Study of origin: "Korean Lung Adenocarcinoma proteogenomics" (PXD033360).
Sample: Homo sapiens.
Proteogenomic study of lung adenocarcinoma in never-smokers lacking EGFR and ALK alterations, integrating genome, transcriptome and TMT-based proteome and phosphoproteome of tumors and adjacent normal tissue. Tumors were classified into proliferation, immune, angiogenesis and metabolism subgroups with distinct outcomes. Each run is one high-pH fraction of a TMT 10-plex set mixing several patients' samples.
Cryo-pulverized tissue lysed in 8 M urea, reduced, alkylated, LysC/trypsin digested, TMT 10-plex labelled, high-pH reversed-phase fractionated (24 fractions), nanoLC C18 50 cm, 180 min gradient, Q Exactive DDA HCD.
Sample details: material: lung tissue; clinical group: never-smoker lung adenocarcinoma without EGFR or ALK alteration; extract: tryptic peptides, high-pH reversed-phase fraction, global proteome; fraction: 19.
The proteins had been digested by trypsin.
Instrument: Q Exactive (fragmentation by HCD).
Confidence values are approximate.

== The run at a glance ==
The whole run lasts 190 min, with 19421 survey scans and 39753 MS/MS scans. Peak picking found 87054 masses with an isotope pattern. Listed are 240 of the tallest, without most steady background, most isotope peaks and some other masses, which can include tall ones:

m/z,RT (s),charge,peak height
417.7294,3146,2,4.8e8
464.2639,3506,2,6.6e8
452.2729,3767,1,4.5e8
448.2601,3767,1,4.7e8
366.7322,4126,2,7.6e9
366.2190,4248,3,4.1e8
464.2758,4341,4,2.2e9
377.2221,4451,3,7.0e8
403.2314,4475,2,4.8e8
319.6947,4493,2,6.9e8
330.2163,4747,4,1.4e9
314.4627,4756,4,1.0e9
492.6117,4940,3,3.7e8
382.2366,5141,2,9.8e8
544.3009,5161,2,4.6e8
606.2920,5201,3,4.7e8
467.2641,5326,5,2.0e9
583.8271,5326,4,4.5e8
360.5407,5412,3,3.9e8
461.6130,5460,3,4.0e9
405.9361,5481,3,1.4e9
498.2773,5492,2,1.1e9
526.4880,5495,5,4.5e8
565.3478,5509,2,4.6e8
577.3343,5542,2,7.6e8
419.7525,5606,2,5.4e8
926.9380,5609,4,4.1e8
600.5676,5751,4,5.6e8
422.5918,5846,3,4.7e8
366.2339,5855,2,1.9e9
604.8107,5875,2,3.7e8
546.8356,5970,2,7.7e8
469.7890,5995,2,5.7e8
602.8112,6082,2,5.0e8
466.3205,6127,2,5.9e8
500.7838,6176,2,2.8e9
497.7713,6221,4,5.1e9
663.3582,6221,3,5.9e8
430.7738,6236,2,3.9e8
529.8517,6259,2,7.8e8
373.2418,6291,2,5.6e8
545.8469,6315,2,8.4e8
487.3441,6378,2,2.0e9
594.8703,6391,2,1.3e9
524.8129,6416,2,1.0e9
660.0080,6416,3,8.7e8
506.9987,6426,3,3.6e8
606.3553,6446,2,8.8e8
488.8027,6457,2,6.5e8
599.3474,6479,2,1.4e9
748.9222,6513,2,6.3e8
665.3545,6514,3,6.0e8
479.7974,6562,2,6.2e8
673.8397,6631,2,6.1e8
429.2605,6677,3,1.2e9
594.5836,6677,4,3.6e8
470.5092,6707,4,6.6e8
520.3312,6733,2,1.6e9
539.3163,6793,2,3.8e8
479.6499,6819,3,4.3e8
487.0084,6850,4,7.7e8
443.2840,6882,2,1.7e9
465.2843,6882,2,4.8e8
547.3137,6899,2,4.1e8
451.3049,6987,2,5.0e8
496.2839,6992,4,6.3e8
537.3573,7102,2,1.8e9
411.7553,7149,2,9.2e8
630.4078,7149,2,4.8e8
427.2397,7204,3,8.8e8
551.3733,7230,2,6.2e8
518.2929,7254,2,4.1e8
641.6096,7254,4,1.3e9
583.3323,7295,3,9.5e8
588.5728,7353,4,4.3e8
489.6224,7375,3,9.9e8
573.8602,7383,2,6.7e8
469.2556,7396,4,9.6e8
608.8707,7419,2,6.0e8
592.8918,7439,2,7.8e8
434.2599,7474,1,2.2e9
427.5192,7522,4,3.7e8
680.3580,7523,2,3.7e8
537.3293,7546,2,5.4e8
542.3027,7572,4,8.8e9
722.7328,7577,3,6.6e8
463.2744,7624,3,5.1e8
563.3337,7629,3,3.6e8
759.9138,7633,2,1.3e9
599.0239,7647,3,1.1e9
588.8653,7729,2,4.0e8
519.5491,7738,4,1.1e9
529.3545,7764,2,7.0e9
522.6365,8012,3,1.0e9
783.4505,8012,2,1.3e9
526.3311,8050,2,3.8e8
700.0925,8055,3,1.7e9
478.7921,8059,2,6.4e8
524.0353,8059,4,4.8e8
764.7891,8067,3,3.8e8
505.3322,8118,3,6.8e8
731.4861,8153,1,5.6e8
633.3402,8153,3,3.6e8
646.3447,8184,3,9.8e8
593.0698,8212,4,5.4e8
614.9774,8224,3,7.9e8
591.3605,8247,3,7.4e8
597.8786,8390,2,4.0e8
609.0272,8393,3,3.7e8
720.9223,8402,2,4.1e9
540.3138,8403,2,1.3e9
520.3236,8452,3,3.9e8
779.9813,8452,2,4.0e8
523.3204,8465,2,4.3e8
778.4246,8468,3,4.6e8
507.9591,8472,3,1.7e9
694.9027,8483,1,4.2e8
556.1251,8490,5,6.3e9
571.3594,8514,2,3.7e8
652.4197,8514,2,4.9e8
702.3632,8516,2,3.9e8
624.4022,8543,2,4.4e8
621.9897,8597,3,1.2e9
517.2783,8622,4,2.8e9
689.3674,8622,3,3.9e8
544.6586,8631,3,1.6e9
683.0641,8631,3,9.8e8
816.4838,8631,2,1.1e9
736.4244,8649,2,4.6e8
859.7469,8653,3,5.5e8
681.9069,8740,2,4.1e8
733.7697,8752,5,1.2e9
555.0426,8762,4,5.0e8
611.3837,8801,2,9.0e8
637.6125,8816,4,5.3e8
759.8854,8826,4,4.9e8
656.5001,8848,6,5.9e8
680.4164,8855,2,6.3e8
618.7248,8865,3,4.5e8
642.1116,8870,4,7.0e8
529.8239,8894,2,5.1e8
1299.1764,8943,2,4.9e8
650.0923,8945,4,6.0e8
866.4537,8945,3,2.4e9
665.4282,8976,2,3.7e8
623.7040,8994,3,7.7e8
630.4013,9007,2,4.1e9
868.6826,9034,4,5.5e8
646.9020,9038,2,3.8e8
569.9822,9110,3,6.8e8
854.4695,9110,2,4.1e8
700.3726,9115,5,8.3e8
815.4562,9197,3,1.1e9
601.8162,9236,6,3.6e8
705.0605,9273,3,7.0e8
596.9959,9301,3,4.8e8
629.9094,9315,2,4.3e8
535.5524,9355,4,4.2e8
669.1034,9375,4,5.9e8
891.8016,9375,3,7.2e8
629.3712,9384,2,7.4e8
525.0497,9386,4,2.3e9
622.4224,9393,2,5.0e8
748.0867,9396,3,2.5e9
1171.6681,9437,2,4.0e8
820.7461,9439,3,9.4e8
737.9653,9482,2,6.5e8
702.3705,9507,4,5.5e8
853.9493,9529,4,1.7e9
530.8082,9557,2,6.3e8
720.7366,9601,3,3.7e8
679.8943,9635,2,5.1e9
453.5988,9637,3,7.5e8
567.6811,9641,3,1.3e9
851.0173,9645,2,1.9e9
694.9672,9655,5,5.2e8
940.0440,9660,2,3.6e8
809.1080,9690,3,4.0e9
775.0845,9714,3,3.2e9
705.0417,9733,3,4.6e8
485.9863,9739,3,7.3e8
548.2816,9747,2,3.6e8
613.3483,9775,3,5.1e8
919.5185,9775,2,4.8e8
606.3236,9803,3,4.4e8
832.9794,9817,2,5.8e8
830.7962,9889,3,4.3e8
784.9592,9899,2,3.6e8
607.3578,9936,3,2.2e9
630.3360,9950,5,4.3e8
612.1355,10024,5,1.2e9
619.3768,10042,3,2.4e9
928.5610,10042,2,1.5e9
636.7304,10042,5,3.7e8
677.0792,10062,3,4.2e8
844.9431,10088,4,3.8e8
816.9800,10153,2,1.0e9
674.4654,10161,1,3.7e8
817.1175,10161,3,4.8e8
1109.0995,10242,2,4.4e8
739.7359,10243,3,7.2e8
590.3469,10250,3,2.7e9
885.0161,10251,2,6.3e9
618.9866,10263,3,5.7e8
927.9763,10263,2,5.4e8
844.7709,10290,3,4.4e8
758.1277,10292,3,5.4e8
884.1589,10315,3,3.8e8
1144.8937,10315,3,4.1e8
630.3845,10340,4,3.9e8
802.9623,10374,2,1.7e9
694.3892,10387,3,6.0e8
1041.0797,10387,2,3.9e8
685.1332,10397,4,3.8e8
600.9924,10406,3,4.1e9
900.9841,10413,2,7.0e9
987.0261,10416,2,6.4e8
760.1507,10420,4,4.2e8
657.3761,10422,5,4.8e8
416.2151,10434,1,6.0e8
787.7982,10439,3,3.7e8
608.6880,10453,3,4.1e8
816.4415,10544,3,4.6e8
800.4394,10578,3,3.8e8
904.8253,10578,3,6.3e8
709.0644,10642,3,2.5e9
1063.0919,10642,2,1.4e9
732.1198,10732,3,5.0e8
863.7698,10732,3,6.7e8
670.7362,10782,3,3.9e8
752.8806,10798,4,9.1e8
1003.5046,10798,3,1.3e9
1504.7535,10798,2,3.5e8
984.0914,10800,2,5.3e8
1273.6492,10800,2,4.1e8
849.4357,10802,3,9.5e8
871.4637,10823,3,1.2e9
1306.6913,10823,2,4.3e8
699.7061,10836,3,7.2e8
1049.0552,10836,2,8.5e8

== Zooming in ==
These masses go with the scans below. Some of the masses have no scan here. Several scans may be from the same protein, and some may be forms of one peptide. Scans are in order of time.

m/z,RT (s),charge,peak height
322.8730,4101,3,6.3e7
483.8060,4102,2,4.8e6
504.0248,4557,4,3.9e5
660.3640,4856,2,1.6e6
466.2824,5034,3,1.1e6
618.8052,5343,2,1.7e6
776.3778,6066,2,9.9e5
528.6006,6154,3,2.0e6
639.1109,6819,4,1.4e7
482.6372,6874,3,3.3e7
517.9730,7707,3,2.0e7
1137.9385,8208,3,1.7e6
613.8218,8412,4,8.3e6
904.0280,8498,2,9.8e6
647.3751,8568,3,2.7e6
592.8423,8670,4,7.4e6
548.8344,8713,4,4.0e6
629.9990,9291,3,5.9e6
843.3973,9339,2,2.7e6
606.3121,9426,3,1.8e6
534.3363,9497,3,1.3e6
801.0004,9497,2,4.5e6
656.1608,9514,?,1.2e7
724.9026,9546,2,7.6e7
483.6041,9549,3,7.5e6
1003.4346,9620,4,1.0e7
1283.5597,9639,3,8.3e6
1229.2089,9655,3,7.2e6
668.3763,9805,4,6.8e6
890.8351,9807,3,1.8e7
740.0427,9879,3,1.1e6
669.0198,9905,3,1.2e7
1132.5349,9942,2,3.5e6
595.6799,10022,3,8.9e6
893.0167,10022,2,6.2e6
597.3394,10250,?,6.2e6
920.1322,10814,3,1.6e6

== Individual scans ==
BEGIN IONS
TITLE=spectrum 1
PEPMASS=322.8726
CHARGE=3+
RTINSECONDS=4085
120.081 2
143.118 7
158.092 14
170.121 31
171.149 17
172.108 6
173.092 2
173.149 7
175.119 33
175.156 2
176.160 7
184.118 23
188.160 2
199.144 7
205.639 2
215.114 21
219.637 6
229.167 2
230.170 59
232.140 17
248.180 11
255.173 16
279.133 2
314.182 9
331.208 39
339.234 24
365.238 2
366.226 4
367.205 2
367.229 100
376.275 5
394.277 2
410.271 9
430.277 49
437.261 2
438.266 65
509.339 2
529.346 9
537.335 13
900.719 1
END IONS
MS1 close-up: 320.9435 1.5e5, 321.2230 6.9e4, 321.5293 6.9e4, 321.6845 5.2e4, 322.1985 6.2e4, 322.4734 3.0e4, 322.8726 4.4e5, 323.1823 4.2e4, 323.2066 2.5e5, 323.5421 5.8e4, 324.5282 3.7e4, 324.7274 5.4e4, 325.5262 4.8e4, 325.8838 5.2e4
Best match: [TMT6plex]-HAVVVGR
Assignment confidence: very high, 99%
Not ruled out: none
Source protein: C-1-tetrahydrofolate synthase, cytoplasmic (MTHFD1, P11586)
Peaks accounted for:
- 158.092: y1-NH3
- 171.149: internal-VV-CO
- 175.119: y1
- 184.118: b1(2+)
- 199.144: internal-VV
- 215.114: y2-NH3
- 219.637: b2(2+)
- 230.170: intact tag
- 232.140: y2
- 314.182: y3-NH3
- 331.208: y3
- 339.234: a1
- 367.229: b1
- 410.271: a2
- 430.277: y4
- 438.266: b2
- 509.339: a3
- 529.346: y5
- 537.335: b3

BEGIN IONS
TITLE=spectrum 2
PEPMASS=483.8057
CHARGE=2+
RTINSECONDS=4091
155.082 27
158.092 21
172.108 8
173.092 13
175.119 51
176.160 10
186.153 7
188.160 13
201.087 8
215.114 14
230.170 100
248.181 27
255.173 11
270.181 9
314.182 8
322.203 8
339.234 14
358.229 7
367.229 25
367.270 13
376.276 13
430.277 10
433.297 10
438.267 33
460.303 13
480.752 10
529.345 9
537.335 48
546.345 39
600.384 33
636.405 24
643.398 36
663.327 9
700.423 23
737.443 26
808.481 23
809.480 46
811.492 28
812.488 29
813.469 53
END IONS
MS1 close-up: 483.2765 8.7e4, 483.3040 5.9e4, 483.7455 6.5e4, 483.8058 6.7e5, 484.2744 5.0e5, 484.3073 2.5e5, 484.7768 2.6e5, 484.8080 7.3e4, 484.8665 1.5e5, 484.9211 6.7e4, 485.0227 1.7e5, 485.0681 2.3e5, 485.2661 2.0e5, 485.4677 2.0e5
Same neutral mass as scan 1, at another charge and at about the same time. Recurring here: scan 1's b1, b2, b3, y1, y4 and y5.
Best match: [TMT6plex]-HAVVVGR
Assignment confidence: very high, 99%
Not ruled out: none
Source protein: C-1-tetrahydrofolate synthase, cytoplasmic (MTHFD1, P11586)
Peaks accounted for:
- 158.092: y1-NH3
- 175.119: y1
- 215.114: y2-NH3
- 230.170: intact tag
- 270.181: internal-AVV
- 314.182: y3-NH3
- 339.234: a1
- 367.229: b1
- 430.277: y4
- 438.267: b2
- 529.345: y5
- 537.335: b3
- 600.384: y6
- 636.405: b4

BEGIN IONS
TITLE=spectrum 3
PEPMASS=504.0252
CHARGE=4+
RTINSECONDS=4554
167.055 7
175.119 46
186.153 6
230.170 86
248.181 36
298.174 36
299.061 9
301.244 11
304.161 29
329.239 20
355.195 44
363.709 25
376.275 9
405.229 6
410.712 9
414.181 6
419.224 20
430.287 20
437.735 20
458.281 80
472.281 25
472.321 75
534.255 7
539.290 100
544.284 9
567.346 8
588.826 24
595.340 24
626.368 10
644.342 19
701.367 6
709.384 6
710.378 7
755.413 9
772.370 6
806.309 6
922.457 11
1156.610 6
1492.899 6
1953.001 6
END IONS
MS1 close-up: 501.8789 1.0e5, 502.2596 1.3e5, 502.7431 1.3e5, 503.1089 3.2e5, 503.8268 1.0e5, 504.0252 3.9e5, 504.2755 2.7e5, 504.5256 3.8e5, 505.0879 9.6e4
Best match: [TMT6plex]-VEHNQVGEK[TMT6plex]TEER
Assignment confidence: very high, 99%
Not ruled out: none
Source protein: Isoform Gamma of Lamina-associated polypeptide 2, isoforms beta/gamma (TMPO, P42167-2)
Peaks accounted for:
- 175.119: y1
- 230.170: intact tag
- 298.174: b3(2+)
- 301.244: a1
- 304.161: y2
- 329.239: b1
- 355.195: b4(2+)
- 410.712: b5-NH3(2+)
- 419.224: b5(2+)
- 430.287: a2
- 458.281: b2
- 534.255: y4
- 539.290: y7(2+)
- 567.346: a3
- 588.826: y8(2+)
- 595.340: b3
- 644.342: y9-NH3(2+)
- 701.367: y10-NH3(2+)
- 709.384: b4

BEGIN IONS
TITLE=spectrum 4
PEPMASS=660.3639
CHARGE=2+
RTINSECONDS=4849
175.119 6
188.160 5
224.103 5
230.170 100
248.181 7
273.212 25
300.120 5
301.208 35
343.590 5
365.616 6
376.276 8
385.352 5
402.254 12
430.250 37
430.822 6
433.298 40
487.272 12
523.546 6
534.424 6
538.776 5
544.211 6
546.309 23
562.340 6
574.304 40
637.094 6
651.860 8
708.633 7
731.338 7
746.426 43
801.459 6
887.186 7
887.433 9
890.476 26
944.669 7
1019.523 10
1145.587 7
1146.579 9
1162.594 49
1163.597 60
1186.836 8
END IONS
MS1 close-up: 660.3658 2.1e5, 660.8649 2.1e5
Best match: [TMT6plex]-AEGSPSEGK[TMT6plex]
Assignment confidence: very high, 99%
Not ruled out: none
Source protein: Ribosome-binding protein 1 (RRBP1, Q9P2E9)
Peaks accounted for:
- 230.170: intact tag
- 273.212: a1
- 301.208: b1
- 376.276: y1
- 402.254: a2
- 430.250: b2
- 433.298: y2
- 487.272: b3
- 546.309: a4
- 562.340: y3
- 574.304: b4
- 746.426: y5
- 887.433: b7
- 890.476: y7
- 1019.523: y8

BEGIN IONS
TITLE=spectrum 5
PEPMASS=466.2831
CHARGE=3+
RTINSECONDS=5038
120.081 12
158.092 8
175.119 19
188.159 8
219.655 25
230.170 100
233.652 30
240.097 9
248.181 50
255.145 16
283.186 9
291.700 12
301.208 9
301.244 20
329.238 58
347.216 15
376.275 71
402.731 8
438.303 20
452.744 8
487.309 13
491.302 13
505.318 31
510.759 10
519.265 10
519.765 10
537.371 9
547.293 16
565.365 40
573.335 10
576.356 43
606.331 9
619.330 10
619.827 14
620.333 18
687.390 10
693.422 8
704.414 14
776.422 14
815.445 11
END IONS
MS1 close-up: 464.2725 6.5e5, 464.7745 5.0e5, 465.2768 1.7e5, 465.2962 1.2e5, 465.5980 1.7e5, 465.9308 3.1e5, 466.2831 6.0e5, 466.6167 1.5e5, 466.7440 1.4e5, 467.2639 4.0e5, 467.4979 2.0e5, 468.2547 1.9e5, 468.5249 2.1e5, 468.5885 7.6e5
Best match: [TMT6plex]-VHVQQAEK[TMT6plex]
Assignment confidence: very high, 99%
Not ruled out: none
Source protein: Tectonin beta-propeller repeat-containing protein 2 (TECPR2, O15040)
Peaks accounted for:
- 230.170: intact tag
- 233.652: b2(2+)
- 283.186: b3(2+)
- 301.244: a1
- 329.238: b1
- 347.216: b4(2+)
- 376.275: y1
- 402.731: b5-NH3(2+)
- 438.303: a2
- 487.309: y2-H2O
- 505.318: y2
- 537.371: a3
- 565.365: b3
- 576.356: y3
- 687.390: y4-NH3
- 693.422: b4
- 704.414: y4
- 815.445: y5-NH3

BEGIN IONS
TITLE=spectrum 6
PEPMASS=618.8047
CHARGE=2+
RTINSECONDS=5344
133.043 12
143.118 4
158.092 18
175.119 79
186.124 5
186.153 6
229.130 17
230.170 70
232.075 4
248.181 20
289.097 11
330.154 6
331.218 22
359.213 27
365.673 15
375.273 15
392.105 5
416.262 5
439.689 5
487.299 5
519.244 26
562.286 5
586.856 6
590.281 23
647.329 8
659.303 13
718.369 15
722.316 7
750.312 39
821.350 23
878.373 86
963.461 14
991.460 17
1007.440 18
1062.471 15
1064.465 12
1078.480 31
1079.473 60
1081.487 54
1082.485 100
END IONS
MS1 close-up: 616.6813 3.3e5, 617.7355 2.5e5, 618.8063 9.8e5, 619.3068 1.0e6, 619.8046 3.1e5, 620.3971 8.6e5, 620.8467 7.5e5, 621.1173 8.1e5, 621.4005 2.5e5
Best match: [TMT6plex]-EC[Carbamidomethyl]AC[Carbamidomethyl]AGLAR
Assignment confidence: very high, 99%
Not ruled out: none
Source protein: HEAT repeat-containing protein 3 (HEATR3, Q7Z4Q2)
Peaks accounted for:
- 133.043: imm C(cam)
- 158.092: y1-NH3
- 175.119: y1
- 229.130: y2-NH3
- 230.170: intact tag
- 232.075: internal-C[Carbamidomethyl]A
- 289.097: internal-C[Carbamidomethyl]AG
- 331.218: a1
- 359.213: b1
- 392.105: internal-C[Carbamidomethyl]AC[Carbamidomethyl]
- 416.262: y4
- 487.299: y5
- 519.244: b2
- 562.286: a3
- 590.281: b3
- 647.329: y6
- 718.369: y7
- 722.316: a4
- 750.312: b4
- 821.350: b5
- 878.373: b6
- 963.461: a7
- 991.460: b7

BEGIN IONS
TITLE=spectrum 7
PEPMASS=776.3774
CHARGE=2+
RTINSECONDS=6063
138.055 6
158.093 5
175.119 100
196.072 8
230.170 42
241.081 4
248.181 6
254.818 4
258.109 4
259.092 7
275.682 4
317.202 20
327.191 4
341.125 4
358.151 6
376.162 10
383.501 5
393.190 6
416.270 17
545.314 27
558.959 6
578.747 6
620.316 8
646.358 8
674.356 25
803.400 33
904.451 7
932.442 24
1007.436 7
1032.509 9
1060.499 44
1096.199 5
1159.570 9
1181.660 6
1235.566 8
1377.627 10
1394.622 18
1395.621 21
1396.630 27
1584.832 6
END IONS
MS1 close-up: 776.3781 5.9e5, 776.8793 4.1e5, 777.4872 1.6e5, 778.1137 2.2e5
Best match: [TMT6plex]-SVEEEEQVW[Dioxidation]R
Assignment confidence: high, 90%
Not ruled out: none
Source protein: Ribosome-binding protein 1 (RRBP1, Q9P2E9)
Peaks accounted for:
- 158.093: y1-NH3
- 175.119: y1
- 230.170: intact tag
- 241.081: internal-EE-H2O
- 258.109: internal-EQ
- 259.092: internal-EE
- 317.202: b1
- 376.162: y2-NH3
- 393.190: y2
- 416.270: b2
- 545.314: b3
- 620.316: y4
- 646.358: a4
- 674.356: b4
- 803.400: b5
- 904.451: a6
- 932.442: b6
- 1007.436: y7
- 1032.509: a7
- 1060.499: b7
- 1159.570: b8
- 1235.566: y9
- 1377.627: b9

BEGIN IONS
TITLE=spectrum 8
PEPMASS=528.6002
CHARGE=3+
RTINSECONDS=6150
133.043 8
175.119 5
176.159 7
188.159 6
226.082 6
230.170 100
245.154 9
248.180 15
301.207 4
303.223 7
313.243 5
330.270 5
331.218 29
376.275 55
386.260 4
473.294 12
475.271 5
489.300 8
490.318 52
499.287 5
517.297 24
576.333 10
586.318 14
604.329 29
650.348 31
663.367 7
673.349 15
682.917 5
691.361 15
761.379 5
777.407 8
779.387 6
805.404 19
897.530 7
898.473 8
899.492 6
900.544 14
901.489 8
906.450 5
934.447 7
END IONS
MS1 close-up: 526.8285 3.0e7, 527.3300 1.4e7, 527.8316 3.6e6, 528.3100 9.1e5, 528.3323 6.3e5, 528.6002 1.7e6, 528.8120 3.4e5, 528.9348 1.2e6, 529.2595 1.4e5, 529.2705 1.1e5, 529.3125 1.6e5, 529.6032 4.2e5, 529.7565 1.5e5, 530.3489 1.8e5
Best match: [TMT6plex]-TWSSNEC[Carbamidomethyl]NK[TMT6plex]
Assignment confidence: very high, 99%
Not ruled out: none
Source protein: Regenerating islet-derived protein 4 (REG4, Q9BYZ8)
Peaks accounted for:
- 133.043: imm C(cam)
- 230.170: intact tag
- 303.223: a1
- 331.218: b1
- 376.275: y1
- 473.294: y2-NH3
- 489.300: a2
- 490.318: y2
- 499.287: b2-H2O
- 517.297: b2
- 576.333: a3
- 586.318: b3-H2O
- 604.329: b3
- 650.348: y3
- 663.367: a4
- 673.349: b4-H2O
- 691.361: b4
- 761.379: y4-H2O
- 777.407: a5
- 779.387: y4
- 805.404: b5
- 906.450: a6
- 934.447: b6

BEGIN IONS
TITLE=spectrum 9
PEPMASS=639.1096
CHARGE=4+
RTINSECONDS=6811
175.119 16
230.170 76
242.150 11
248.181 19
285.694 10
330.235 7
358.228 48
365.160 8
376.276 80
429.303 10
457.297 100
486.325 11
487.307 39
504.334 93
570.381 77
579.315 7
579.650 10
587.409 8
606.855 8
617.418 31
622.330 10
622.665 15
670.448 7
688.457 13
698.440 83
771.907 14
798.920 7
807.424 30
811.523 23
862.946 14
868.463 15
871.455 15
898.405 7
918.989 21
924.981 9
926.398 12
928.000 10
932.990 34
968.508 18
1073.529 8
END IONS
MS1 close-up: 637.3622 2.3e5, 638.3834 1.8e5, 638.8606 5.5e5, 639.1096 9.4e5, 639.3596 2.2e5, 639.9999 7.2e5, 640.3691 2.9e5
Best match: [TMT6plex]-QVLQLQASHRESEEALQK[TMT6plex] via the M+1 peak
Assignment confidence: very high, 99%
Not ruled out: none
Source protein: Ribosome-binding protein 1 (RRBP1, Q9P2E9)
Peaks accounted for:
- 230.170: intact tag
- 242.150: internal-LQ
- 330.235: a1
- 358.228: b1
- 376.276: y1
- 429.303: a2
- 457.297: b2
- 486.325: y2-H2O
- 487.307: y2-NH3
- 504.334: y2
- 570.381: b3
- 579.315: b13(3+)
- 579.650: b13(3+) iso1
- 617.418: y3
- 622.330: b14(3+)
- 622.665: b14(3+) iso1
- 670.448: y4-H2O
- 688.457: y4
- 698.440: b4
- 771.907: y11(2+)
- 807.424: y12(2+)
- 811.523: b5
- 862.946: y13-NH3(2+)
- 868.463: b13(2+)
- 871.455: y13(2+)
- 918.989: y14-H2O(2+)
- 928.000: y14(2+)
- 932.990: b14(2+)
- 968.508: b15(2+)

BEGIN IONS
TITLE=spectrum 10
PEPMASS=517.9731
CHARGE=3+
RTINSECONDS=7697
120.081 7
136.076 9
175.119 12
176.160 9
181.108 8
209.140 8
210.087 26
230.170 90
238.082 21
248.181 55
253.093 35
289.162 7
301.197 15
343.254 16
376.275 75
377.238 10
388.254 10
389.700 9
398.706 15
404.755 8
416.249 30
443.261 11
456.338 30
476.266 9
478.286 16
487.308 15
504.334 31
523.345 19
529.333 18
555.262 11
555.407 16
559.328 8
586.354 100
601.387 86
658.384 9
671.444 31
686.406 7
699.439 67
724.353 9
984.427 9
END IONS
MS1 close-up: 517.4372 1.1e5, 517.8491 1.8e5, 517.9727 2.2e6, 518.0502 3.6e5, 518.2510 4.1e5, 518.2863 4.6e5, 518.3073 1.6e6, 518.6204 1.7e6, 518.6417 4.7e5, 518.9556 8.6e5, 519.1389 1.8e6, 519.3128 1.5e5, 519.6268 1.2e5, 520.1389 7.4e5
Best match: [TMT6plex]-WIGLHDPQK[TMT6plex]
Assignment confidence: very high, 99%
Not ruled out: none
Source protein: Regenerating islet-derived protein 4 (REG4, Q9BYZ8)
Peaks accounted for:
- 230.170: intact tag
- 253.093: internal-HD
- 301.197: y3(2+)
- 376.275: y1
- 388.254: a1
- 416.249: b1
- 476.266: b6(2+)
- 487.308: y2-NH3
- 504.334: y2
- 529.333: b2
- 586.354: b3
- 601.387: y3
- 671.444: a4
- 699.439: b4

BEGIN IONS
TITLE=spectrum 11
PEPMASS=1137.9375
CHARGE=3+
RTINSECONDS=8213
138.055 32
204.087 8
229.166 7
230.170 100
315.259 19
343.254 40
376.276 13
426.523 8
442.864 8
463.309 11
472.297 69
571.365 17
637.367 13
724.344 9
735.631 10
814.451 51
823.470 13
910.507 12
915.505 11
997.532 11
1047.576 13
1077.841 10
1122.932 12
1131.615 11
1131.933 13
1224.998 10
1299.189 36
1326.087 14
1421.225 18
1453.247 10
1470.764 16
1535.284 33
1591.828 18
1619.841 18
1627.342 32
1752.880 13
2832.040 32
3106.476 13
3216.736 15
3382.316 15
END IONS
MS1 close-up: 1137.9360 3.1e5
Best match: [TMT6plex]-IEVQDTSGGTTALRPSASTQALSSSVSSSK[TMT6plex] via the M+1 peak
Assignment confidence: high, 85%
Not ruled out: [TMT6plex]-IEVQDTSGGTTALRPSASTQ[Deamidated]ALSSSVSSSK[TMT6plex] [very low, 5%]
A deamidated peptide is hard to tell from a heavier isotope of the unmodified one.
Source protein: DNA damage-binding protein 1 (DDB1, Q16531)
Fragments explained for the leading candidate:
- 230.170: intact tag
- 315.259: a1
- 343.254: b1
- 376.276: y1
- 463.309: y2
- 472.297: b2
- 571.365: b3
- 637.367: y4
- 814.451: b5
- 823.470: y6
- 910.507: y7
- 915.505: b6
- 997.532: y8
- 1131.615: precursor-H2O(3+)
- 1131.933: precursor-NH3(3+)
- 1299.189: y25(2+)

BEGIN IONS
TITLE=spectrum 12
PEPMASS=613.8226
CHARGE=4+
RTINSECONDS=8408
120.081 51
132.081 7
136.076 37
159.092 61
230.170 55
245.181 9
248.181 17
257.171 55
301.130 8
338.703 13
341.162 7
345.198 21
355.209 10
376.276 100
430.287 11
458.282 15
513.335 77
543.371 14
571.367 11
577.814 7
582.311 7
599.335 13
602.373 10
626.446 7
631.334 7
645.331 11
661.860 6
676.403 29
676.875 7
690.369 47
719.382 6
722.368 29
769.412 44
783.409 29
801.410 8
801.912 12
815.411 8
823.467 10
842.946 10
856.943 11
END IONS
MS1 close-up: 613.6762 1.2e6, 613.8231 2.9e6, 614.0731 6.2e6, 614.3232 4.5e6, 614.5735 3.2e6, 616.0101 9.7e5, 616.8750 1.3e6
Best match: [TMT6plex]-DIIM[Oxidation]RPSC[Carbamidomethyl]APGWFYHK[TMT6plex]
Assignment confidence: moderate, 80%
Not ruled out: [TMT6plex]-DIIMRP[Oxidation]SC[Carbamidomethyl]APGWFYHK[TMT6plex] [very low, 10%]; [TMT6plex]-DIIMRPSC[Carbamidomethyl]AP[Oxidation]GWFYHK[TMT6plex] [very low, 5%]
Localization is not certain.
Source protein: Regenerating islet-derived protein 4 (REG4, Q9BYZ8)
Fragments explained for the leading candidate:
- 120.081: imm F
- 136.076: imm Y
- 159.092: imm W
- 230.170: intact tag
- 257.171: y2(2+)
- 301.130: internal-YH
- 338.703: y3(2+)
- 341.162: internal-PGW
- 345.198: b1
- 376.276: y1
- 430.287: a2
- 458.282: b2
- 513.335: y2
- 543.371: a3
- 571.367: b3
- 582.311: y7(2+)
- 645.331: b9(2+)
- 676.403: y3
- 722.368: b11(2+)
- 815.411: b12(2+)
- 823.467: y4

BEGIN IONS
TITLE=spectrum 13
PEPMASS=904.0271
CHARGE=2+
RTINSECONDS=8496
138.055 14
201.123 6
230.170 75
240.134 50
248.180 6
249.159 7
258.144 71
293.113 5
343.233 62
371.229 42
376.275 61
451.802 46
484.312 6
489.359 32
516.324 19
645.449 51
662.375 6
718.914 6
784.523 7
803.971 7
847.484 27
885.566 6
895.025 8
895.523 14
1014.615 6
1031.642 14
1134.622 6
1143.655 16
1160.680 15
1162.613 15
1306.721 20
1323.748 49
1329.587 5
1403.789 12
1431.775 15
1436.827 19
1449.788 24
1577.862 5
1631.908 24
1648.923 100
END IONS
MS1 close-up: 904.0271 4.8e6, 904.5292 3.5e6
Best match: ISGLIYEETRGVLK[TMT6plex]
Assignment confidence: very high, 99%
Not ruled out: none
Source protein: Histone H4 (H4C1, P62805)
Peaks accounted for:
- 201.123: b2
- 230.170: intact tag
- 240.134: b3-H2O
- 258.144: b3
- 293.113: internal-YE
- 343.233: a4
- 371.229: b4
- 376.275: y1
- 484.312: b5
- 489.359: y2
- 516.324: y7(2+)
- 645.449: y4
- 662.375: y9(2+)
- 718.914: y10(2+)
- 784.523: y5-NH3
- 803.971: y12(2+)
- 847.484: y13(2+)
- 885.566: y6-NH3
- 895.025: precursor-H2O(2+)
- 895.523: precursor-NH3(2+)
- 1014.615: y7-NH3
- 1031.642: y7
- 1143.655: y8-NH3
- 1160.680: y8
- 1162.613: b10
- 1306.721: y9-NH3
- 1323.748: y9
- 1403.789: a13
- 1431.775: b13
- 1436.827: y10

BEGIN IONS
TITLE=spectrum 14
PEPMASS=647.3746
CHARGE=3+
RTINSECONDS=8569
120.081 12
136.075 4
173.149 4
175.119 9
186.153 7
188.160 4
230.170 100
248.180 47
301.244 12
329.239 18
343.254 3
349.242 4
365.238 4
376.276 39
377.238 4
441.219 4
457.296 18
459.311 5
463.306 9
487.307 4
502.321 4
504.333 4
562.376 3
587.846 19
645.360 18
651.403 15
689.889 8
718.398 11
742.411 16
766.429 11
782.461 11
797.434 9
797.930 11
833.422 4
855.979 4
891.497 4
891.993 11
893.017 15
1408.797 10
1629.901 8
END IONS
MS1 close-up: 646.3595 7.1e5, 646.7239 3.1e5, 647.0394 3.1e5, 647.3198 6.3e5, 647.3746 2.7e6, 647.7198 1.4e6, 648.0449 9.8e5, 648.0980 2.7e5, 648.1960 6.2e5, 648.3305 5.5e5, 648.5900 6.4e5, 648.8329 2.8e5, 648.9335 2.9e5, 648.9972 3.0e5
Best match: unassigned

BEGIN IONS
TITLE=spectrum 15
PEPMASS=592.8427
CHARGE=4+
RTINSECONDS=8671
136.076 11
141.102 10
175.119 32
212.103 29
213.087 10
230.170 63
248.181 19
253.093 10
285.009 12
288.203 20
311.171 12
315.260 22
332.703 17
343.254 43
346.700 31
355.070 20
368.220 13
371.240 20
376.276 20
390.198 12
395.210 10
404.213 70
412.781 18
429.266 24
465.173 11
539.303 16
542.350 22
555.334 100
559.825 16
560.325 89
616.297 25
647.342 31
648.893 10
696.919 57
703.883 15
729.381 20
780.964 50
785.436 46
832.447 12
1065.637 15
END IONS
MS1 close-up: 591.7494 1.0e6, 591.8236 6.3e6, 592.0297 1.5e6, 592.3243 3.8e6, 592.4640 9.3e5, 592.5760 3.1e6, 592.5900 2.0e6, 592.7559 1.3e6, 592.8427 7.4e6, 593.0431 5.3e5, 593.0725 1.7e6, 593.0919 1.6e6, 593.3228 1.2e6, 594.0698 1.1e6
Best match: [TMT6plex]-IPDHDPAPNVTVLLREPVR via the M+1 peak
Assignment confidence: high, 90%
Not ruled out: none
Source protein: Ribosome-binding protein 1 (RRBP1, Q9P2E9)
Peaks accounted for:
- 175.119: y1
- 212.103: internal-PN
- 213.087: internal-PD
- 230.170: intact tag
- 253.093: internal-DH
- 311.171: internal-PNV
- 315.260: a1
- 343.254: b1
- 346.700: b4(2+)
- 371.240: y3
- 395.210: b5-H2O(2+)
- 404.213: b5(2+)
- 465.173: internal-PDHD
- 555.334: b3
- 696.919: y12(2+)
- 780.964: y14(2+)
- 1065.637: y9-NH3

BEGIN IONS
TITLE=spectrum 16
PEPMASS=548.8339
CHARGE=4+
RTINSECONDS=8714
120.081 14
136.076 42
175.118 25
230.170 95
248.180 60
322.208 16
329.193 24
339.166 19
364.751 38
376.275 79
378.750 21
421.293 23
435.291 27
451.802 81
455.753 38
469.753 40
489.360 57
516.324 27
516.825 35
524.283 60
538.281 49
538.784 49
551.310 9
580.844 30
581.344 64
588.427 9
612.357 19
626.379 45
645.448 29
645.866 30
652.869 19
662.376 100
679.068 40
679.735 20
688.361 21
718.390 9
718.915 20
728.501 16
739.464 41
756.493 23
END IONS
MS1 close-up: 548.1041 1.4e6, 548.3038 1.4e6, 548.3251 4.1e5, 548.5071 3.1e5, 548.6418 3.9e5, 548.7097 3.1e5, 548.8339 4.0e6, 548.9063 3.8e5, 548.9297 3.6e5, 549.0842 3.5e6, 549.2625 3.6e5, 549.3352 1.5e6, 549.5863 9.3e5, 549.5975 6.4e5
Against scan 13, this peptide measures about 385.27 Da heavier. The peaks in common include scan 13's y1, y2, y4, y7(2+), y9(2+) and y10(2+). Moved by the same mass: scan 13's b4 to 756.493 (b5 here).
Best match: [TMT6plex]-RISGLIYEETRGVLK[TMT6plex]
Assignment confidence: very high, 99%
Not ruled out: none
Source protein: Histone H4 (H4C1, P62805)
Peaks accounted for:
- 136.076: imm Y
- 230.170: intact tag
- 322.208: b4(2+)
- 376.275: y1
- 378.750: b5(2+)
- 435.291: b6(2+)
- 451.802: y6(2+)
- 489.360: y2
- 516.324: y7(2+)
- 516.825: b7(2+)
- 580.844: y8(2+)
- 581.344: b8(2+)
- 588.427: y3
- 626.379: b4-NH3
- 645.448: y4
- 645.866: b9(2+)
- 662.376: y9(2+)
- 718.915: y10(2+)
- 728.501: a5
- 739.464: b5-NH3
- 756.493: b5

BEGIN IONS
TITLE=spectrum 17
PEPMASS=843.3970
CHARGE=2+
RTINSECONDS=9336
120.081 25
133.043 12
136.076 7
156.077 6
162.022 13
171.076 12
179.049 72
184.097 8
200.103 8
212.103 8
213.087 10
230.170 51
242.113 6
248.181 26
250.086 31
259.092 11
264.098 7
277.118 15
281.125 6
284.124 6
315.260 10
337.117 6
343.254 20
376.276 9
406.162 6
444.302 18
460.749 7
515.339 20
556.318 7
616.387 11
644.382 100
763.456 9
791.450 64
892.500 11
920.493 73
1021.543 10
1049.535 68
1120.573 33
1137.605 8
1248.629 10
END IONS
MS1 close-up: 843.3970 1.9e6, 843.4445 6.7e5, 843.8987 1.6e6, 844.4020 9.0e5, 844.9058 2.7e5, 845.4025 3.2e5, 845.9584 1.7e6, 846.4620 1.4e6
Best match: [TMT6plex]-LTAEFEEAQTSAC[Carbamidomethyl]
Assignment confidence: very high, 99%
Not ruled out: none
Source protein: Ribosome-binding protein 1 (RRBP1, Q9P2E9)
Peaks accounted for:
- 120.081: imm F
- 133.043: imm C(cam)
- 179.049: y1
- 200.103: internal-AQ
- 230.170: intact tag
- 250.086: y2
- 259.092: internal-EE
- 277.118: internal-EF
- 315.260: a1
- 337.117: y3
- 343.254: b1
- 406.162: internal-EFE
- 444.302: b2
- 515.339: b3
- 616.387: a4
- 644.382: b4
- 763.456: a5
- 791.450: b5
- 892.500: a6
- 920.493: b6
- 1021.543: a7
- 1049.535: b7
- 1120.573: b8
- 1248.629: b9

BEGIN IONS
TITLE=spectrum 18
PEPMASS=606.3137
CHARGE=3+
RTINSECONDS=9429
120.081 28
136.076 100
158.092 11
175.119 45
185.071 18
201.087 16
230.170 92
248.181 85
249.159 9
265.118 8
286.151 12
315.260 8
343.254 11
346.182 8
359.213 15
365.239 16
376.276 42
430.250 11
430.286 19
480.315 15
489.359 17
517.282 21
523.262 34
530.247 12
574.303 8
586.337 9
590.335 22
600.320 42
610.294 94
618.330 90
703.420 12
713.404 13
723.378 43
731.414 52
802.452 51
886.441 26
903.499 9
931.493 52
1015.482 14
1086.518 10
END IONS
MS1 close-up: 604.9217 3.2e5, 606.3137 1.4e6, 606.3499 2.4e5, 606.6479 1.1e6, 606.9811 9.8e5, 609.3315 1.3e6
Best match: [TMT6plex]-EASTIAEYISGYQR
Assignment confidence: very high, 99%
Not ruled out: none
Source protein: Regenerating islet-derived protein 4 (REG4, Q9BYZ8)
Peaks accounted for:
- 136.076: imm Y
- 158.092: y1-NH3
- 175.119: y1
- 201.087: internal-AE
- 230.170: intact tag
- 286.151: y2-NH3
- 359.213: b1
- 430.250: b2
- 517.282: b3
- 523.262: y4
- 590.335: a4
- 610.294: y5
- 618.330: b4
- 703.420: a5
- 713.404: b5-H2O
- 723.378: y6
- 731.414: b5
- 802.452: b6
- 886.441: y7
- 903.499: a7
- 931.493: b7
- 1015.482: y8
- 1086.518: y9

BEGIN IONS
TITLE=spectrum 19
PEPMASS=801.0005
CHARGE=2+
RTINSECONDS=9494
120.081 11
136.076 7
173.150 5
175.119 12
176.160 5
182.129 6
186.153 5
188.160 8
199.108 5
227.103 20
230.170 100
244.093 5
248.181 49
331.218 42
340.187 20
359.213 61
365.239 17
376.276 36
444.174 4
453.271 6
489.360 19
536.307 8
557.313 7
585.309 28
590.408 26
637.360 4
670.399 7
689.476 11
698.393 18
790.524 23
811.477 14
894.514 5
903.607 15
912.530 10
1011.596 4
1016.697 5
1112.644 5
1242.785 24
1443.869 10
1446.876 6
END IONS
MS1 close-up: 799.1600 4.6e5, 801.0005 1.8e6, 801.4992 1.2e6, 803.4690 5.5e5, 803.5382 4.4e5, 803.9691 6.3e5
Best match: [TMT6plex]-EPEIITVTLK[TMT6plex]
Assignment confidence: very high, 99%
Not ruled out: none
Source protein: Afadin (AFDN, P55196)
Peaks accounted for:
- 199.108: internal-PE-CO
- 227.103: internal-PE
- 230.170: intact tag
- 331.218: a1
- 340.187: internal-PEI
- 359.213: b1
- 376.276: y1
- 453.271: internal-PEII
- 489.360: y2
- 557.313: a3
- 585.309: b3
- 590.408: y3
- 670.399: a4
- 689.476: y4
- 698.393: b4
- 790.524: y5
- 811.477: b5
- 894.514: b6-H2O
- 903.607: y6
- 912.530: b6
- 1011.596: b7
- 1016.697: y7
- 1112.644: b8
- 1242.785: y9

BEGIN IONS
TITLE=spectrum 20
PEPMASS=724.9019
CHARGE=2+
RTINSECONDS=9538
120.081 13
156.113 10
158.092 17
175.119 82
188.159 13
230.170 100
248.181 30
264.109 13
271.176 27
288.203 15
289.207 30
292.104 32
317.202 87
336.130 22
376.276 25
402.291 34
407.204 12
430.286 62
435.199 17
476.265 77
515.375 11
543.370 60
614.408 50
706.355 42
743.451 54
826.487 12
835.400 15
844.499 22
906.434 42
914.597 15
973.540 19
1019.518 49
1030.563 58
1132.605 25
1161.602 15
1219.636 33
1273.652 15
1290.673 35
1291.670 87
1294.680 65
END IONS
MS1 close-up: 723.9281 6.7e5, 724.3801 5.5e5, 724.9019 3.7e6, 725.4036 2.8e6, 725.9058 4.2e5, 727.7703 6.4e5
Best match: [TMT6plex]-SILAETEGMLR
Assignment confidence: very high, 99%
Not ruled out: none
Source protein: Ribosome-binding protein 1 (RRBP1, Q9P2E9)
Peaks accounted for:
- 158.092: y1-NH3
- 175.119: y1
- 230.170: intact tag
- 271.176: y2-NH3
- 288.203: y2
- 289.207: a1
- 317.202: b1
- 402.291: a2
- 430.286: b2
- 476.265: y4
- 515.375: a3
- 543.370: b3
- 614.408: b4
- 706.355: y6
- 743.451: b5
- 826.487: b6-H2O
- 835.400: y7
- 844.499: b6
- 906.434: y8
- 973.540: b7
- 1019.518: y9
- 1030.563: b8
- 1132.605: y10
- 1161.602: b9

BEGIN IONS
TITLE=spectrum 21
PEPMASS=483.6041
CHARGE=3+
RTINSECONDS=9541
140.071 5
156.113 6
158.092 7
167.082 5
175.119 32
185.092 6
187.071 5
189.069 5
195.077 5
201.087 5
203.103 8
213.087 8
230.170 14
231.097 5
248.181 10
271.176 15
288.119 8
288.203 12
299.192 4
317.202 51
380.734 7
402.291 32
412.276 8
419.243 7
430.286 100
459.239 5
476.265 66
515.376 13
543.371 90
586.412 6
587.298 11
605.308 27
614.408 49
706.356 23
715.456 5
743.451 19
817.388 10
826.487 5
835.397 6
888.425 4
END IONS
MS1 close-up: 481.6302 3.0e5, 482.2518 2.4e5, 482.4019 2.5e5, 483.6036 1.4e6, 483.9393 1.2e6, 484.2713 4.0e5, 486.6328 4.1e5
The same neutral mass as scan 20, in a different charge state and at about the same time. Recurring here: that scan's b3, b4, b5, y1, y2, y4, y6 and y7.
Best match: [TMT6plex]-SILAETEGMLR
Assignment confidence: very high, 99%
Not ruled out: none
Source protein: Ribosome-binding protein 1 (RRBP1, Q9P2E9)
Peaks accounted for:
- 158.092: y1-NH3
- 175.119: y1
- 187.071: internal-EG
- 189.069: internal-GM
- 201.087: internal-AE
- 203.103: internal-ET-CO
- 213.087: internal-ET-H2O
- 230.170: intact tag
- 231.097: internal-ET
- 271.176: y2-NH3
- 288.119: internal-TEG
- 288.203: y2
- 317.202: b1
- 402.291: a2
- 412.276: b2-H2O
- 419.243: y3
- 430.286: b2
- 459.239: y4-NH3
- 476.265: y4
- 515.376: a3
- 543.371: b3
- 586.412: a4
- 587.298: y5-H2O
- 605.308: y5
- 614.408: b4
- 706.356: y6
- 715.456: a5
- 743.451: b5
- 817.388: y7-H2O
- 826.487: b6-H2O
- 835.397: y7
- 888.425: y8-H2O

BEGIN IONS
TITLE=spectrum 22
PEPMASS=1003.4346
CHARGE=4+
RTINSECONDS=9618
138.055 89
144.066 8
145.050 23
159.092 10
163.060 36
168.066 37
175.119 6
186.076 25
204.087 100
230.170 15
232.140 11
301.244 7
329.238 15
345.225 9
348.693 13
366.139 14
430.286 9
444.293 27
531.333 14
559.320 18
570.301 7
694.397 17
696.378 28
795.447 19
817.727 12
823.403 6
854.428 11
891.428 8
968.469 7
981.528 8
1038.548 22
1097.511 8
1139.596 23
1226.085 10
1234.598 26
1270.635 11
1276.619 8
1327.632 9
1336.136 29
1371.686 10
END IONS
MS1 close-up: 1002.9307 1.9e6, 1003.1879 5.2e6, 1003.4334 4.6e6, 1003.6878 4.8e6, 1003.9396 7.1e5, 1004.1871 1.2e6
Best match: [TMT6plex]-VTTYC[Carbamidomethyl]N[Glycan:HexNAc2Hex7]ETMTGWVHDVLGR via the M+2 peak
Assignment confidence: high, 90%
Not ruled out: none
Source protein: Dipeptidyl peptidase 1 (CTSC, P53634)
Peaks accounted for:
- 138.055: HexNAc fragment
- 144.066: HexNAc fragment
- 159.092: imm W
- 168.066: HexNAc-2H2O
- 175.119: y1
- 186.076: HexNAc-H2O
- 204.087: HexNAc
- 230.170: intact tag
- 232.140: y2
- 301.244: a1
- 329.238: b1
- 345.225: y3
- 348.693: y6(2+)
- 366.139: HexHexNAc
- 430.286: b2
- 444.293: y4
- 531.333: b3
- 559.320: y5
- 570.301: y10(2+)
- 694.397: b4
- 696.378: y6
- 795.447: y7
- 823.403: Y0(3+)
- 854.428: b5
- 968.469: b6
- 981.528: y8
- 1038.548: y9
- 1097.511: b7
- 1139.596: y10
- 1234.598: Y0(2+)
- 1270.635: y11
- 1336.136: Y1(2+)
- 1371.686: y12

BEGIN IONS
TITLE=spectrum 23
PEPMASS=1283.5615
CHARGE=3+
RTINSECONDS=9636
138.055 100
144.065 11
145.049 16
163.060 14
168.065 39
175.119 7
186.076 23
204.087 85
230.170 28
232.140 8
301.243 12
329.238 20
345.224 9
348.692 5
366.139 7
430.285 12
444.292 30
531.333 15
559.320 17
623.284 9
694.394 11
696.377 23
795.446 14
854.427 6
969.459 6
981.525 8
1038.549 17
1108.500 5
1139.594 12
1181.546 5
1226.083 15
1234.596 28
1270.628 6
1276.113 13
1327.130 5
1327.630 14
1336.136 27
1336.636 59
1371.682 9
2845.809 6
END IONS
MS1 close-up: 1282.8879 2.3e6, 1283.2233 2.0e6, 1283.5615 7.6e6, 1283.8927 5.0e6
Best match: [TMT6plex]-VTTYC[Carbamidomethyl]N[Glycan:HexNAc2Hex6]ETMTGWVHDVLGR via the M+2 peak
Assignment confidence: high, 90%
Not ruled out: none
Source protein: Dipeptidyl peptidase 1 (CTSC, P53634)
Peaks accounted for:
- 138.055: HexNAc fragment
- 144.065: HexNAc fragment
- 168.065: HexNAc-2H2O
- 175.119: y1
- 186.076: HexNAc-H2O
- 204.087: HexNAc
- 230.170: intact tag
- 232.140: y2
- 301.243: a1
- 329.238: b1
- 345.224: y3
- 348.692: y6(2+)
- 366.139: HexHexNAc
- 430.285: b2
- 444.292: y4
- 531.333: b3
- 559.320: y5
- 694.394: b4
- 696.377: y6
- 795.446: y7
- 854.427: b5
- 981.525: y8
- 1038.549: y9
- 1139.594: y10
- 1234.596: Y0(2+)
- 1270.628: y11
- 1336.136: Y1(2+)
- 1336.636: Y1(2+) iso1
- 1371.682: y12

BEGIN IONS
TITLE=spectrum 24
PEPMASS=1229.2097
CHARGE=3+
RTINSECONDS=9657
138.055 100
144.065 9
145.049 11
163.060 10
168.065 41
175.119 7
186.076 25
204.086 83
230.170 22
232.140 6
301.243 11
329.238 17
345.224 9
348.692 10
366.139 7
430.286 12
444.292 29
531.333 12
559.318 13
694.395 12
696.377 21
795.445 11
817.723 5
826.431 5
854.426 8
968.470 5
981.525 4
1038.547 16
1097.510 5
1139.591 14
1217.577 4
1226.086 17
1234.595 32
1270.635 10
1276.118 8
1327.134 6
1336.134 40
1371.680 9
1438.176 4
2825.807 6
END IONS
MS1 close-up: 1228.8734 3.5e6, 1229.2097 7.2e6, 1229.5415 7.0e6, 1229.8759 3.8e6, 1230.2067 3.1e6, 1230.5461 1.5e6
Best match: [TMT6plex]-VTTYC[Carbamidomethyl]N[Glycan:HexNAc2Hex5]ETMTGWVHDVLGR via the M+1 peak
Assignment confidence: high, 90%
Not ruled out: none
Source protein: Dipeptidyl peptidase 1 (CTSC, P53634)
Peaks accounted for:
- 138.055: HexNAc fragment
- 144.065: HexNAc fragment
- 168.065: HexNAc-2H2O
- 175.119: y1
- 186.076: HexNAc-H2O
- 204.086: HexNAc
- 230.170: intact tag
- 232.140: y2
- 301.243: a1
- 329.238: b1
- 345.224: y3
- 348.692: y6(2+)
- 366.139: HexHexNAc
- 430.286: b2
- 444.292: y4
- 531.333: b3
- 559.318: y5
- 694.395: b4
- 696.377: y6
- 795.445: y7
- 826.431: a5
- 854.426: b5
- 968.470: b6
- 981.525: y8
- 1038.547: y9
- 1097.510: b7
- 1139.591: y10
- 1234.595: Y0(2+)
- 1270.635: y11
- 1336.134: Y1(2+)
- 1371.680: y12

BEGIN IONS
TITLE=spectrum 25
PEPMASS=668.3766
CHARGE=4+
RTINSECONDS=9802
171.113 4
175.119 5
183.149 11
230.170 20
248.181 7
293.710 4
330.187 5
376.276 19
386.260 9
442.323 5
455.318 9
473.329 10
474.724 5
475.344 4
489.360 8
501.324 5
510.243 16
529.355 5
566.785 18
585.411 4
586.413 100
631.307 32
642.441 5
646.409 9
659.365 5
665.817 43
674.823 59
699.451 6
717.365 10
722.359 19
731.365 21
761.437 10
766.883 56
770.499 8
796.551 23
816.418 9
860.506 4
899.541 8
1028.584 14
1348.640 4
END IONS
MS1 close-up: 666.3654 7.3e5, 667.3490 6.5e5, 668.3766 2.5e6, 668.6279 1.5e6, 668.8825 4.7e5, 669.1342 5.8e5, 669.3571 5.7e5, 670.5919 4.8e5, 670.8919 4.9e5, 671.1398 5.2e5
Best match: [TMT6plex]-RGTDEC[Carbamidomethyl]AIESIAVAATPIPK[TMT6plex]L
Assignment confidence: very high, 99%
Not ruled out: none
Source protein: Dipeptidyl peptidase 1 (CTSC, P53634)
Peaks accounted for:
- 171.113: internal-AV
- 230.170: intact tag
- 293.710: y3(2+)
- 330.187: b4(2+)
- 455.318: internal-PK[TMT6plex]
- 474.724: b6(2+)
- 489.360: y2
- 510.243: b7(2+)
- 566.785: b8(2+)
- 586.413: y3
- 631.307: b9(2+)
- 659.365: b4
- 665.817: b10-H2O(2+)
- 674.823: b10(2+)
- 722.359: b11-H2O(2+)
- 731.365: b11(2+)
- 766.883: b12(2+)
- 796.551: y5
- 816.418: b13(2+)
- 1348.640: b10

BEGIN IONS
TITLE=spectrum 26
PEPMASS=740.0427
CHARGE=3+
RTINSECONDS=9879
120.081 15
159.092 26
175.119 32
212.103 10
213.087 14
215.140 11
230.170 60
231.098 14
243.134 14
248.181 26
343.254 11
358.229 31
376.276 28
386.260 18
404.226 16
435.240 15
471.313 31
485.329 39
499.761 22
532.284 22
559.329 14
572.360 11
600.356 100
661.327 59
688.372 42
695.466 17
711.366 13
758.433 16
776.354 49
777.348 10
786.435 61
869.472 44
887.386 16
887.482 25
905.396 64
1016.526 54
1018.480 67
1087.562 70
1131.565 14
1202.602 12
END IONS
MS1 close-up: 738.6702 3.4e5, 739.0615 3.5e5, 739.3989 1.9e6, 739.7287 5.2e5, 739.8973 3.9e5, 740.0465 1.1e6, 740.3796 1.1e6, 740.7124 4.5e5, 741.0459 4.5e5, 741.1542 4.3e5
Best match: [TMT6plex]-QLEWTEAILEDEQTQR
Assignment confidence: very high, 99%
Not ruled out: none
Source protein: Ribosome-binding protein 1 (RRBP1, Q9P2E9)
Peaks accounted for:
- 159.092: imm W
- 175.119: y1
- 213.087: internal-TE-H2O
- 215.140: internal-LE-CO
- 230.170: intact tag
- 231.098: internal-TE
- 243.134: internal-LE
- 358.229: b1
- 404.226: y3
- 471.313: b2
- 532.284: y4
- 572.360: a3
- 600.356: b3
- 661.327: y5
- 776.354: y6
- 786.435: b4
- 869.472: b5-H2O
- 887.386: y7-H2O
- 887.482: b5
- 905.396: y7
- 1016.526: b6
- 1018.480: y8
- 1087.562: b7
- 1131.565: y9
- 1202.602: y10

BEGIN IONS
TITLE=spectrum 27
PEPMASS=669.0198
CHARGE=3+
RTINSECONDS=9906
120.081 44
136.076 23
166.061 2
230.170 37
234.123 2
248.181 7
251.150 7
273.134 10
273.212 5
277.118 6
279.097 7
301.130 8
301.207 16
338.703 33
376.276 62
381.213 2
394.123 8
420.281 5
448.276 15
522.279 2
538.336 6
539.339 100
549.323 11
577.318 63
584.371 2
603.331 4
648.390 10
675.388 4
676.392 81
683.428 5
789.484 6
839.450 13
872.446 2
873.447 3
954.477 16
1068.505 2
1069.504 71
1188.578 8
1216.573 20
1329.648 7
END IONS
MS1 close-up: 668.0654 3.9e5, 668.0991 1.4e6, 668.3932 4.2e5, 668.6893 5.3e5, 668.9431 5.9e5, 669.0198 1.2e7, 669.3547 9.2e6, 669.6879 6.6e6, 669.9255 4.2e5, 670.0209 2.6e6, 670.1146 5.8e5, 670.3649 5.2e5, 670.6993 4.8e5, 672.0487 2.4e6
Best match: [TMT6plex]-AFEVYDDFLHYK[TMT6plex]
Assignment confidence: very high, 99%
Not ruled out: none
Source protein: Dipeptidyl peptidase 1 (CTSC, P53634)
Peaks accounted for:
- 120.081: imm F
- 136.076: imm Y
- 230.170: intact tag
- 251.150: internal-LH
- 273.134: internal-HY-CO
- 273.212: a1
- 277.118: internal-FE
- 279.097: internal-YD
- 301.130: internal-HY
- 301.207: b1
- 338.703: y3(2+)
- 376.276: y1
- 394.123: internal-YDD
- 420.281: a2
- 448.276: b2
- 539.339: y2
- 549.323: a3
- 577.318: b3
- 648.390: a4
- 676.392: b4
- 789.484: y4
- 839.450: b5
- 954.477: b6
- 1069.504: b7
- 1188.578: a8
- 1216.573: b8
- 1329.648: b9

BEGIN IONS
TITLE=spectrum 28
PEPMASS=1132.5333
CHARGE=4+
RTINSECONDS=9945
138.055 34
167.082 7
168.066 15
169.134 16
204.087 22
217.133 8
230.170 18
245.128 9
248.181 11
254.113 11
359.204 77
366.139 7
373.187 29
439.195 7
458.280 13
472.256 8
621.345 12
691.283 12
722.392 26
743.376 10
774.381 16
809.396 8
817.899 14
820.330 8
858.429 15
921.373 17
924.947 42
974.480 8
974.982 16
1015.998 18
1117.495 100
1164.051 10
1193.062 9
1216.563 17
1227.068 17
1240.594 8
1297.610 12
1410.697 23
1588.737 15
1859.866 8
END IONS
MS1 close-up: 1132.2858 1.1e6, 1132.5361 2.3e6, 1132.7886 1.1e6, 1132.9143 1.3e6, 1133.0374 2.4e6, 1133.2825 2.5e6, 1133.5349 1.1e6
Best match: unidentified

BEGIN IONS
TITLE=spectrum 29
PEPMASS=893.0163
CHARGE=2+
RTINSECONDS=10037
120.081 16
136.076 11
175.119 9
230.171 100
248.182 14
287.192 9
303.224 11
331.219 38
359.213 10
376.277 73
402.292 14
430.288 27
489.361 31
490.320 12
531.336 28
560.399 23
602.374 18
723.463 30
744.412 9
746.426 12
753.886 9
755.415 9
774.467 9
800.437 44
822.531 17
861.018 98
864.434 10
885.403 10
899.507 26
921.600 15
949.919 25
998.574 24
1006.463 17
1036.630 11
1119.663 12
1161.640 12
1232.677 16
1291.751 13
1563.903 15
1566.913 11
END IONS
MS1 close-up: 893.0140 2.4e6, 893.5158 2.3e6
Best match: [TMT6plex]-TVTAM[Oxidation]DVVYALK[TMT6plex]
Assignment confidence: very high, 99%
Not ruled out: none
Source protein: Histone H4 (H4C1, P62805)
Peaks accounted for:
- 136.076: imm Y
- 230.171: intact tag
- 303.224: a1
- 331.219: b1
- 376.277: y1
- 402.292: a2
- 430.288: b2
- 489.361: y2
- 531.336: b3
- 560.399: y3
- 602.374: b4
- 723.463: y4
- 800.437: b6-CH4SO
- 822.531: y5
- 861.018: precursor-CH4SO(2+)
- 864.434: b6
- 899.507: b7-CH4SO
- 921.600: y6
- 998.574: b8-CH4SO
- 1036.630: y7
- 1119.663: y8-CH4SO
- 1161.640: b9-CH4SO
- 1232.677: b10-CH4SO
- 1291.751: y10-CH4SO

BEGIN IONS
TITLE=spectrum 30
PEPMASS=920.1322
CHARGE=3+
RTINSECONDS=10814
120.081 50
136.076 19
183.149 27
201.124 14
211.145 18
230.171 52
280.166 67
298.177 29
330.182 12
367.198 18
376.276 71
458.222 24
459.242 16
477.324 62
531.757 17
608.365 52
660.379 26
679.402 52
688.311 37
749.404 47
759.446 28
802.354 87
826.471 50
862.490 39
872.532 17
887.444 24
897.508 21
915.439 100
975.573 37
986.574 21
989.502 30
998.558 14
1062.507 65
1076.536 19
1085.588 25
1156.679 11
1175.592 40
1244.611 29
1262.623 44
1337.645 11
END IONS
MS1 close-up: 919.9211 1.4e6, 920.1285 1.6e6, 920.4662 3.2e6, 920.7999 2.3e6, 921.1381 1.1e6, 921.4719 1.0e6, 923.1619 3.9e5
Best match: [TMT6plex]-YLQDLLMESVNFSPANLSSTGSR
Assignment confidence: high, 90%
Not ruled out: none
Source protein: HAUS augmin-like complex subunit 1 (HAUS1, Q96CS2)
Peaks accounted for:
- 120.081: imm F
- 136.076: imm Y
- 230.171: intact tag
- 749.404: b4
- 862.490: b5
- 975.573: b6
- 989.502: y10
- 1076.536: y11
- 1337.645: y13
Probable second peptide in the scan: [TMT6plex]-NDNDNIFLSPLSISTAFAMTK[TMT6plex], 3+, precursor 919.82. Ions: y1 376.276, b2 459.242, y2 477.324, y3 608.365, y4 679.402, b4 688.311, b5 802.354, y5 826.471, y6 897.508, b6 915.439, y7 998.558, b7 1062.507, y8 1085.588, b8 1175.592, b9 1262.623

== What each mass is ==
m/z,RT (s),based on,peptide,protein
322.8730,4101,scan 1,[TMT6plex]-HAVVVGR,MTHFD1
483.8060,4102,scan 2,[TMT6plex]-HAVVVGR,MTHFD1
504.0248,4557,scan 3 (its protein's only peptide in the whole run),[TMT6plex]-VEHNQVGEK[TMT6plex]TEER,TMPO (rests on one peptide)
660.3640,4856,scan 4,[TMT6plex]-AEGSPSEGK[TMT6plex],RRBP1
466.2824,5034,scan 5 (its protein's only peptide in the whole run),[TMT6plex]-VHVQQAEK[TMT6plex],TECPR2 (rests on one peptide)
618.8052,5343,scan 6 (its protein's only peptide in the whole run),[TMT6plex]-EC[Carbamidomethyl]AC[Carbamidomethyl]AGLAR,HEATR3 (rests on one peptide)
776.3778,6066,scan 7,[TMT6plex]-SVEEEEQVW[Dioxidation]R,RRBP1
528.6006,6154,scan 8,[TMT6plex]-TWSSNEC[Carbamidomethyl]NK[TMT6plex],REG4
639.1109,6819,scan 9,[TMT6plex]-QVLQLQASHRESEEALQK[TMT6plex] via the M+1 peak,RRBP1
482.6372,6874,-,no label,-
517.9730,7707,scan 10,[TMT6plex]-WIGLHDPQK[TMT6plex],REG4
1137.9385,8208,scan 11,[TMT6plex]-IEVQDTSGGTTALRPSASTQALSSSVSSSK[TMT6plex] via the M+1 peak,DDB1
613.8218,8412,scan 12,[TMT6plex]-DIIM[Oxidation]RPSC[Carbamidomethyl]APGWFYHK[TMT6plex] (site uncertain),REG4
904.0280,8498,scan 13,ISGLIYEETRGVLK[TMT6plex],H4C1
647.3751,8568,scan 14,no label,-
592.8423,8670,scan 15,[TMT6plex]-IPDHDPAPNVTVLLREPVR via the M+1 peak,RRBP1
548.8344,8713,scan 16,[TMT6plex]-RISGLIYEETRGVLK[TMT6plex],H4C1
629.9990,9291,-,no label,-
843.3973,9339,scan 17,[TMT6plex]-LTAEFEEAQTSAC[Carbamidomethyl],RRBP1
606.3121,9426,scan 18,[TMT6plex]-EASTIAEYISGYQR,REG4
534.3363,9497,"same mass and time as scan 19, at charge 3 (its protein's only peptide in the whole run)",[TMT6plex]-EPEIITVTLK[TMT6plex],AFDN (rests on one peptide)
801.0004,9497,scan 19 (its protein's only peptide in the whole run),[TMT6plex]-EPEIITVTLK[TMT6plex],AFDN (rests on one peptide)
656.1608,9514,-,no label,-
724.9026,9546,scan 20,[TMT6plex]-SILAETEGMLR,RRBP1
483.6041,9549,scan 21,[TMT6plex]-SILAETEGMLR,RRBP1
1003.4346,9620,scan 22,[TMT6plex]-VTTYC[Carbamidomethyl]N[Glycan:HexNAc2Hex7]ETMTGWVHDVLGR via the M+2 peak,CTSC
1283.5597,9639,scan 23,[TMT6plex]-VTTYC[Carbamidomethyl]N[Glycan:HexNAc2Hex6]ETMTGWVHDVLGR via the M+2 peak,CTSC
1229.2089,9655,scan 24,[TMT6plex]-VTTYC[Carbamidomethyl]N[Glycan:HexNAc2Hex5]ETMTGWVHDVLGR via the M+1 peak,CTSC
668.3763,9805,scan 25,[TMT6plex]-RGTDEC[Carbamidomethyl]AIESIAVAATPIPK[TMT6plex]L,CTSC
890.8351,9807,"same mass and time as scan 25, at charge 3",[TMT6plex]-RGTDEC[Carbamidomethyl]AIESIAVAATPIPK[TMT6plex]L,CTSC
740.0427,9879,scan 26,[TMT6plex]-QLEWTEAILEDEQTQR,RRBP1
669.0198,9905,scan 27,[TMT6plex]-AFEVYDDFLHYK[TMT6plex],CTSC
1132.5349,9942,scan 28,no label,-
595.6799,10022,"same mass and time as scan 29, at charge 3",[TMT6plex]-TVTAM[Oxidation]DVVYALK[TMT6plex],H4C1
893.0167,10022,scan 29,[TMT6plex]-TVTAM[Oxidation]DVVYALK[TMT6plex],H4C1
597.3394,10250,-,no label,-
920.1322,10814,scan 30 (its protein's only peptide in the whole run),[TMT6plex]-YLQDLLMESVNFSPANLSSTGSR,HAUS1 (rests on one peptide)

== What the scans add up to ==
- Scans 4, 7, 9, 15, 17, 20, 21 and 26: 7 peptides of Ribosome-binding protein 1 (RRBP1, Q9P2E9). These scans cover residues 83-101, 570-578, 865-882, 1133-1143, 1148-1157, 1293-1308 and 1311-1323 of its 1410 residues.
- Scans 8, 10, 12 and 18: 4 peptides of Regenerating islet-derived protein 4 (REG4, Q9BYZ8). These scans cover residues 23-38, 75-88, 93-101 and 140-148 of its 158 residues.
- Scans 13, 16 and 29: 3 peptides of Histone H4 (H4C1, P62805). These scans cover residues 46-60 and 81-92 of its 103 residues.
- Scans 22, 23, 24, 25 and 27: 3 peptides of Dipeptidyl peptidase 1 (CTSC, P53634). These scans cover residues 114-132, 373-384 and 443-463 of its 463 residues.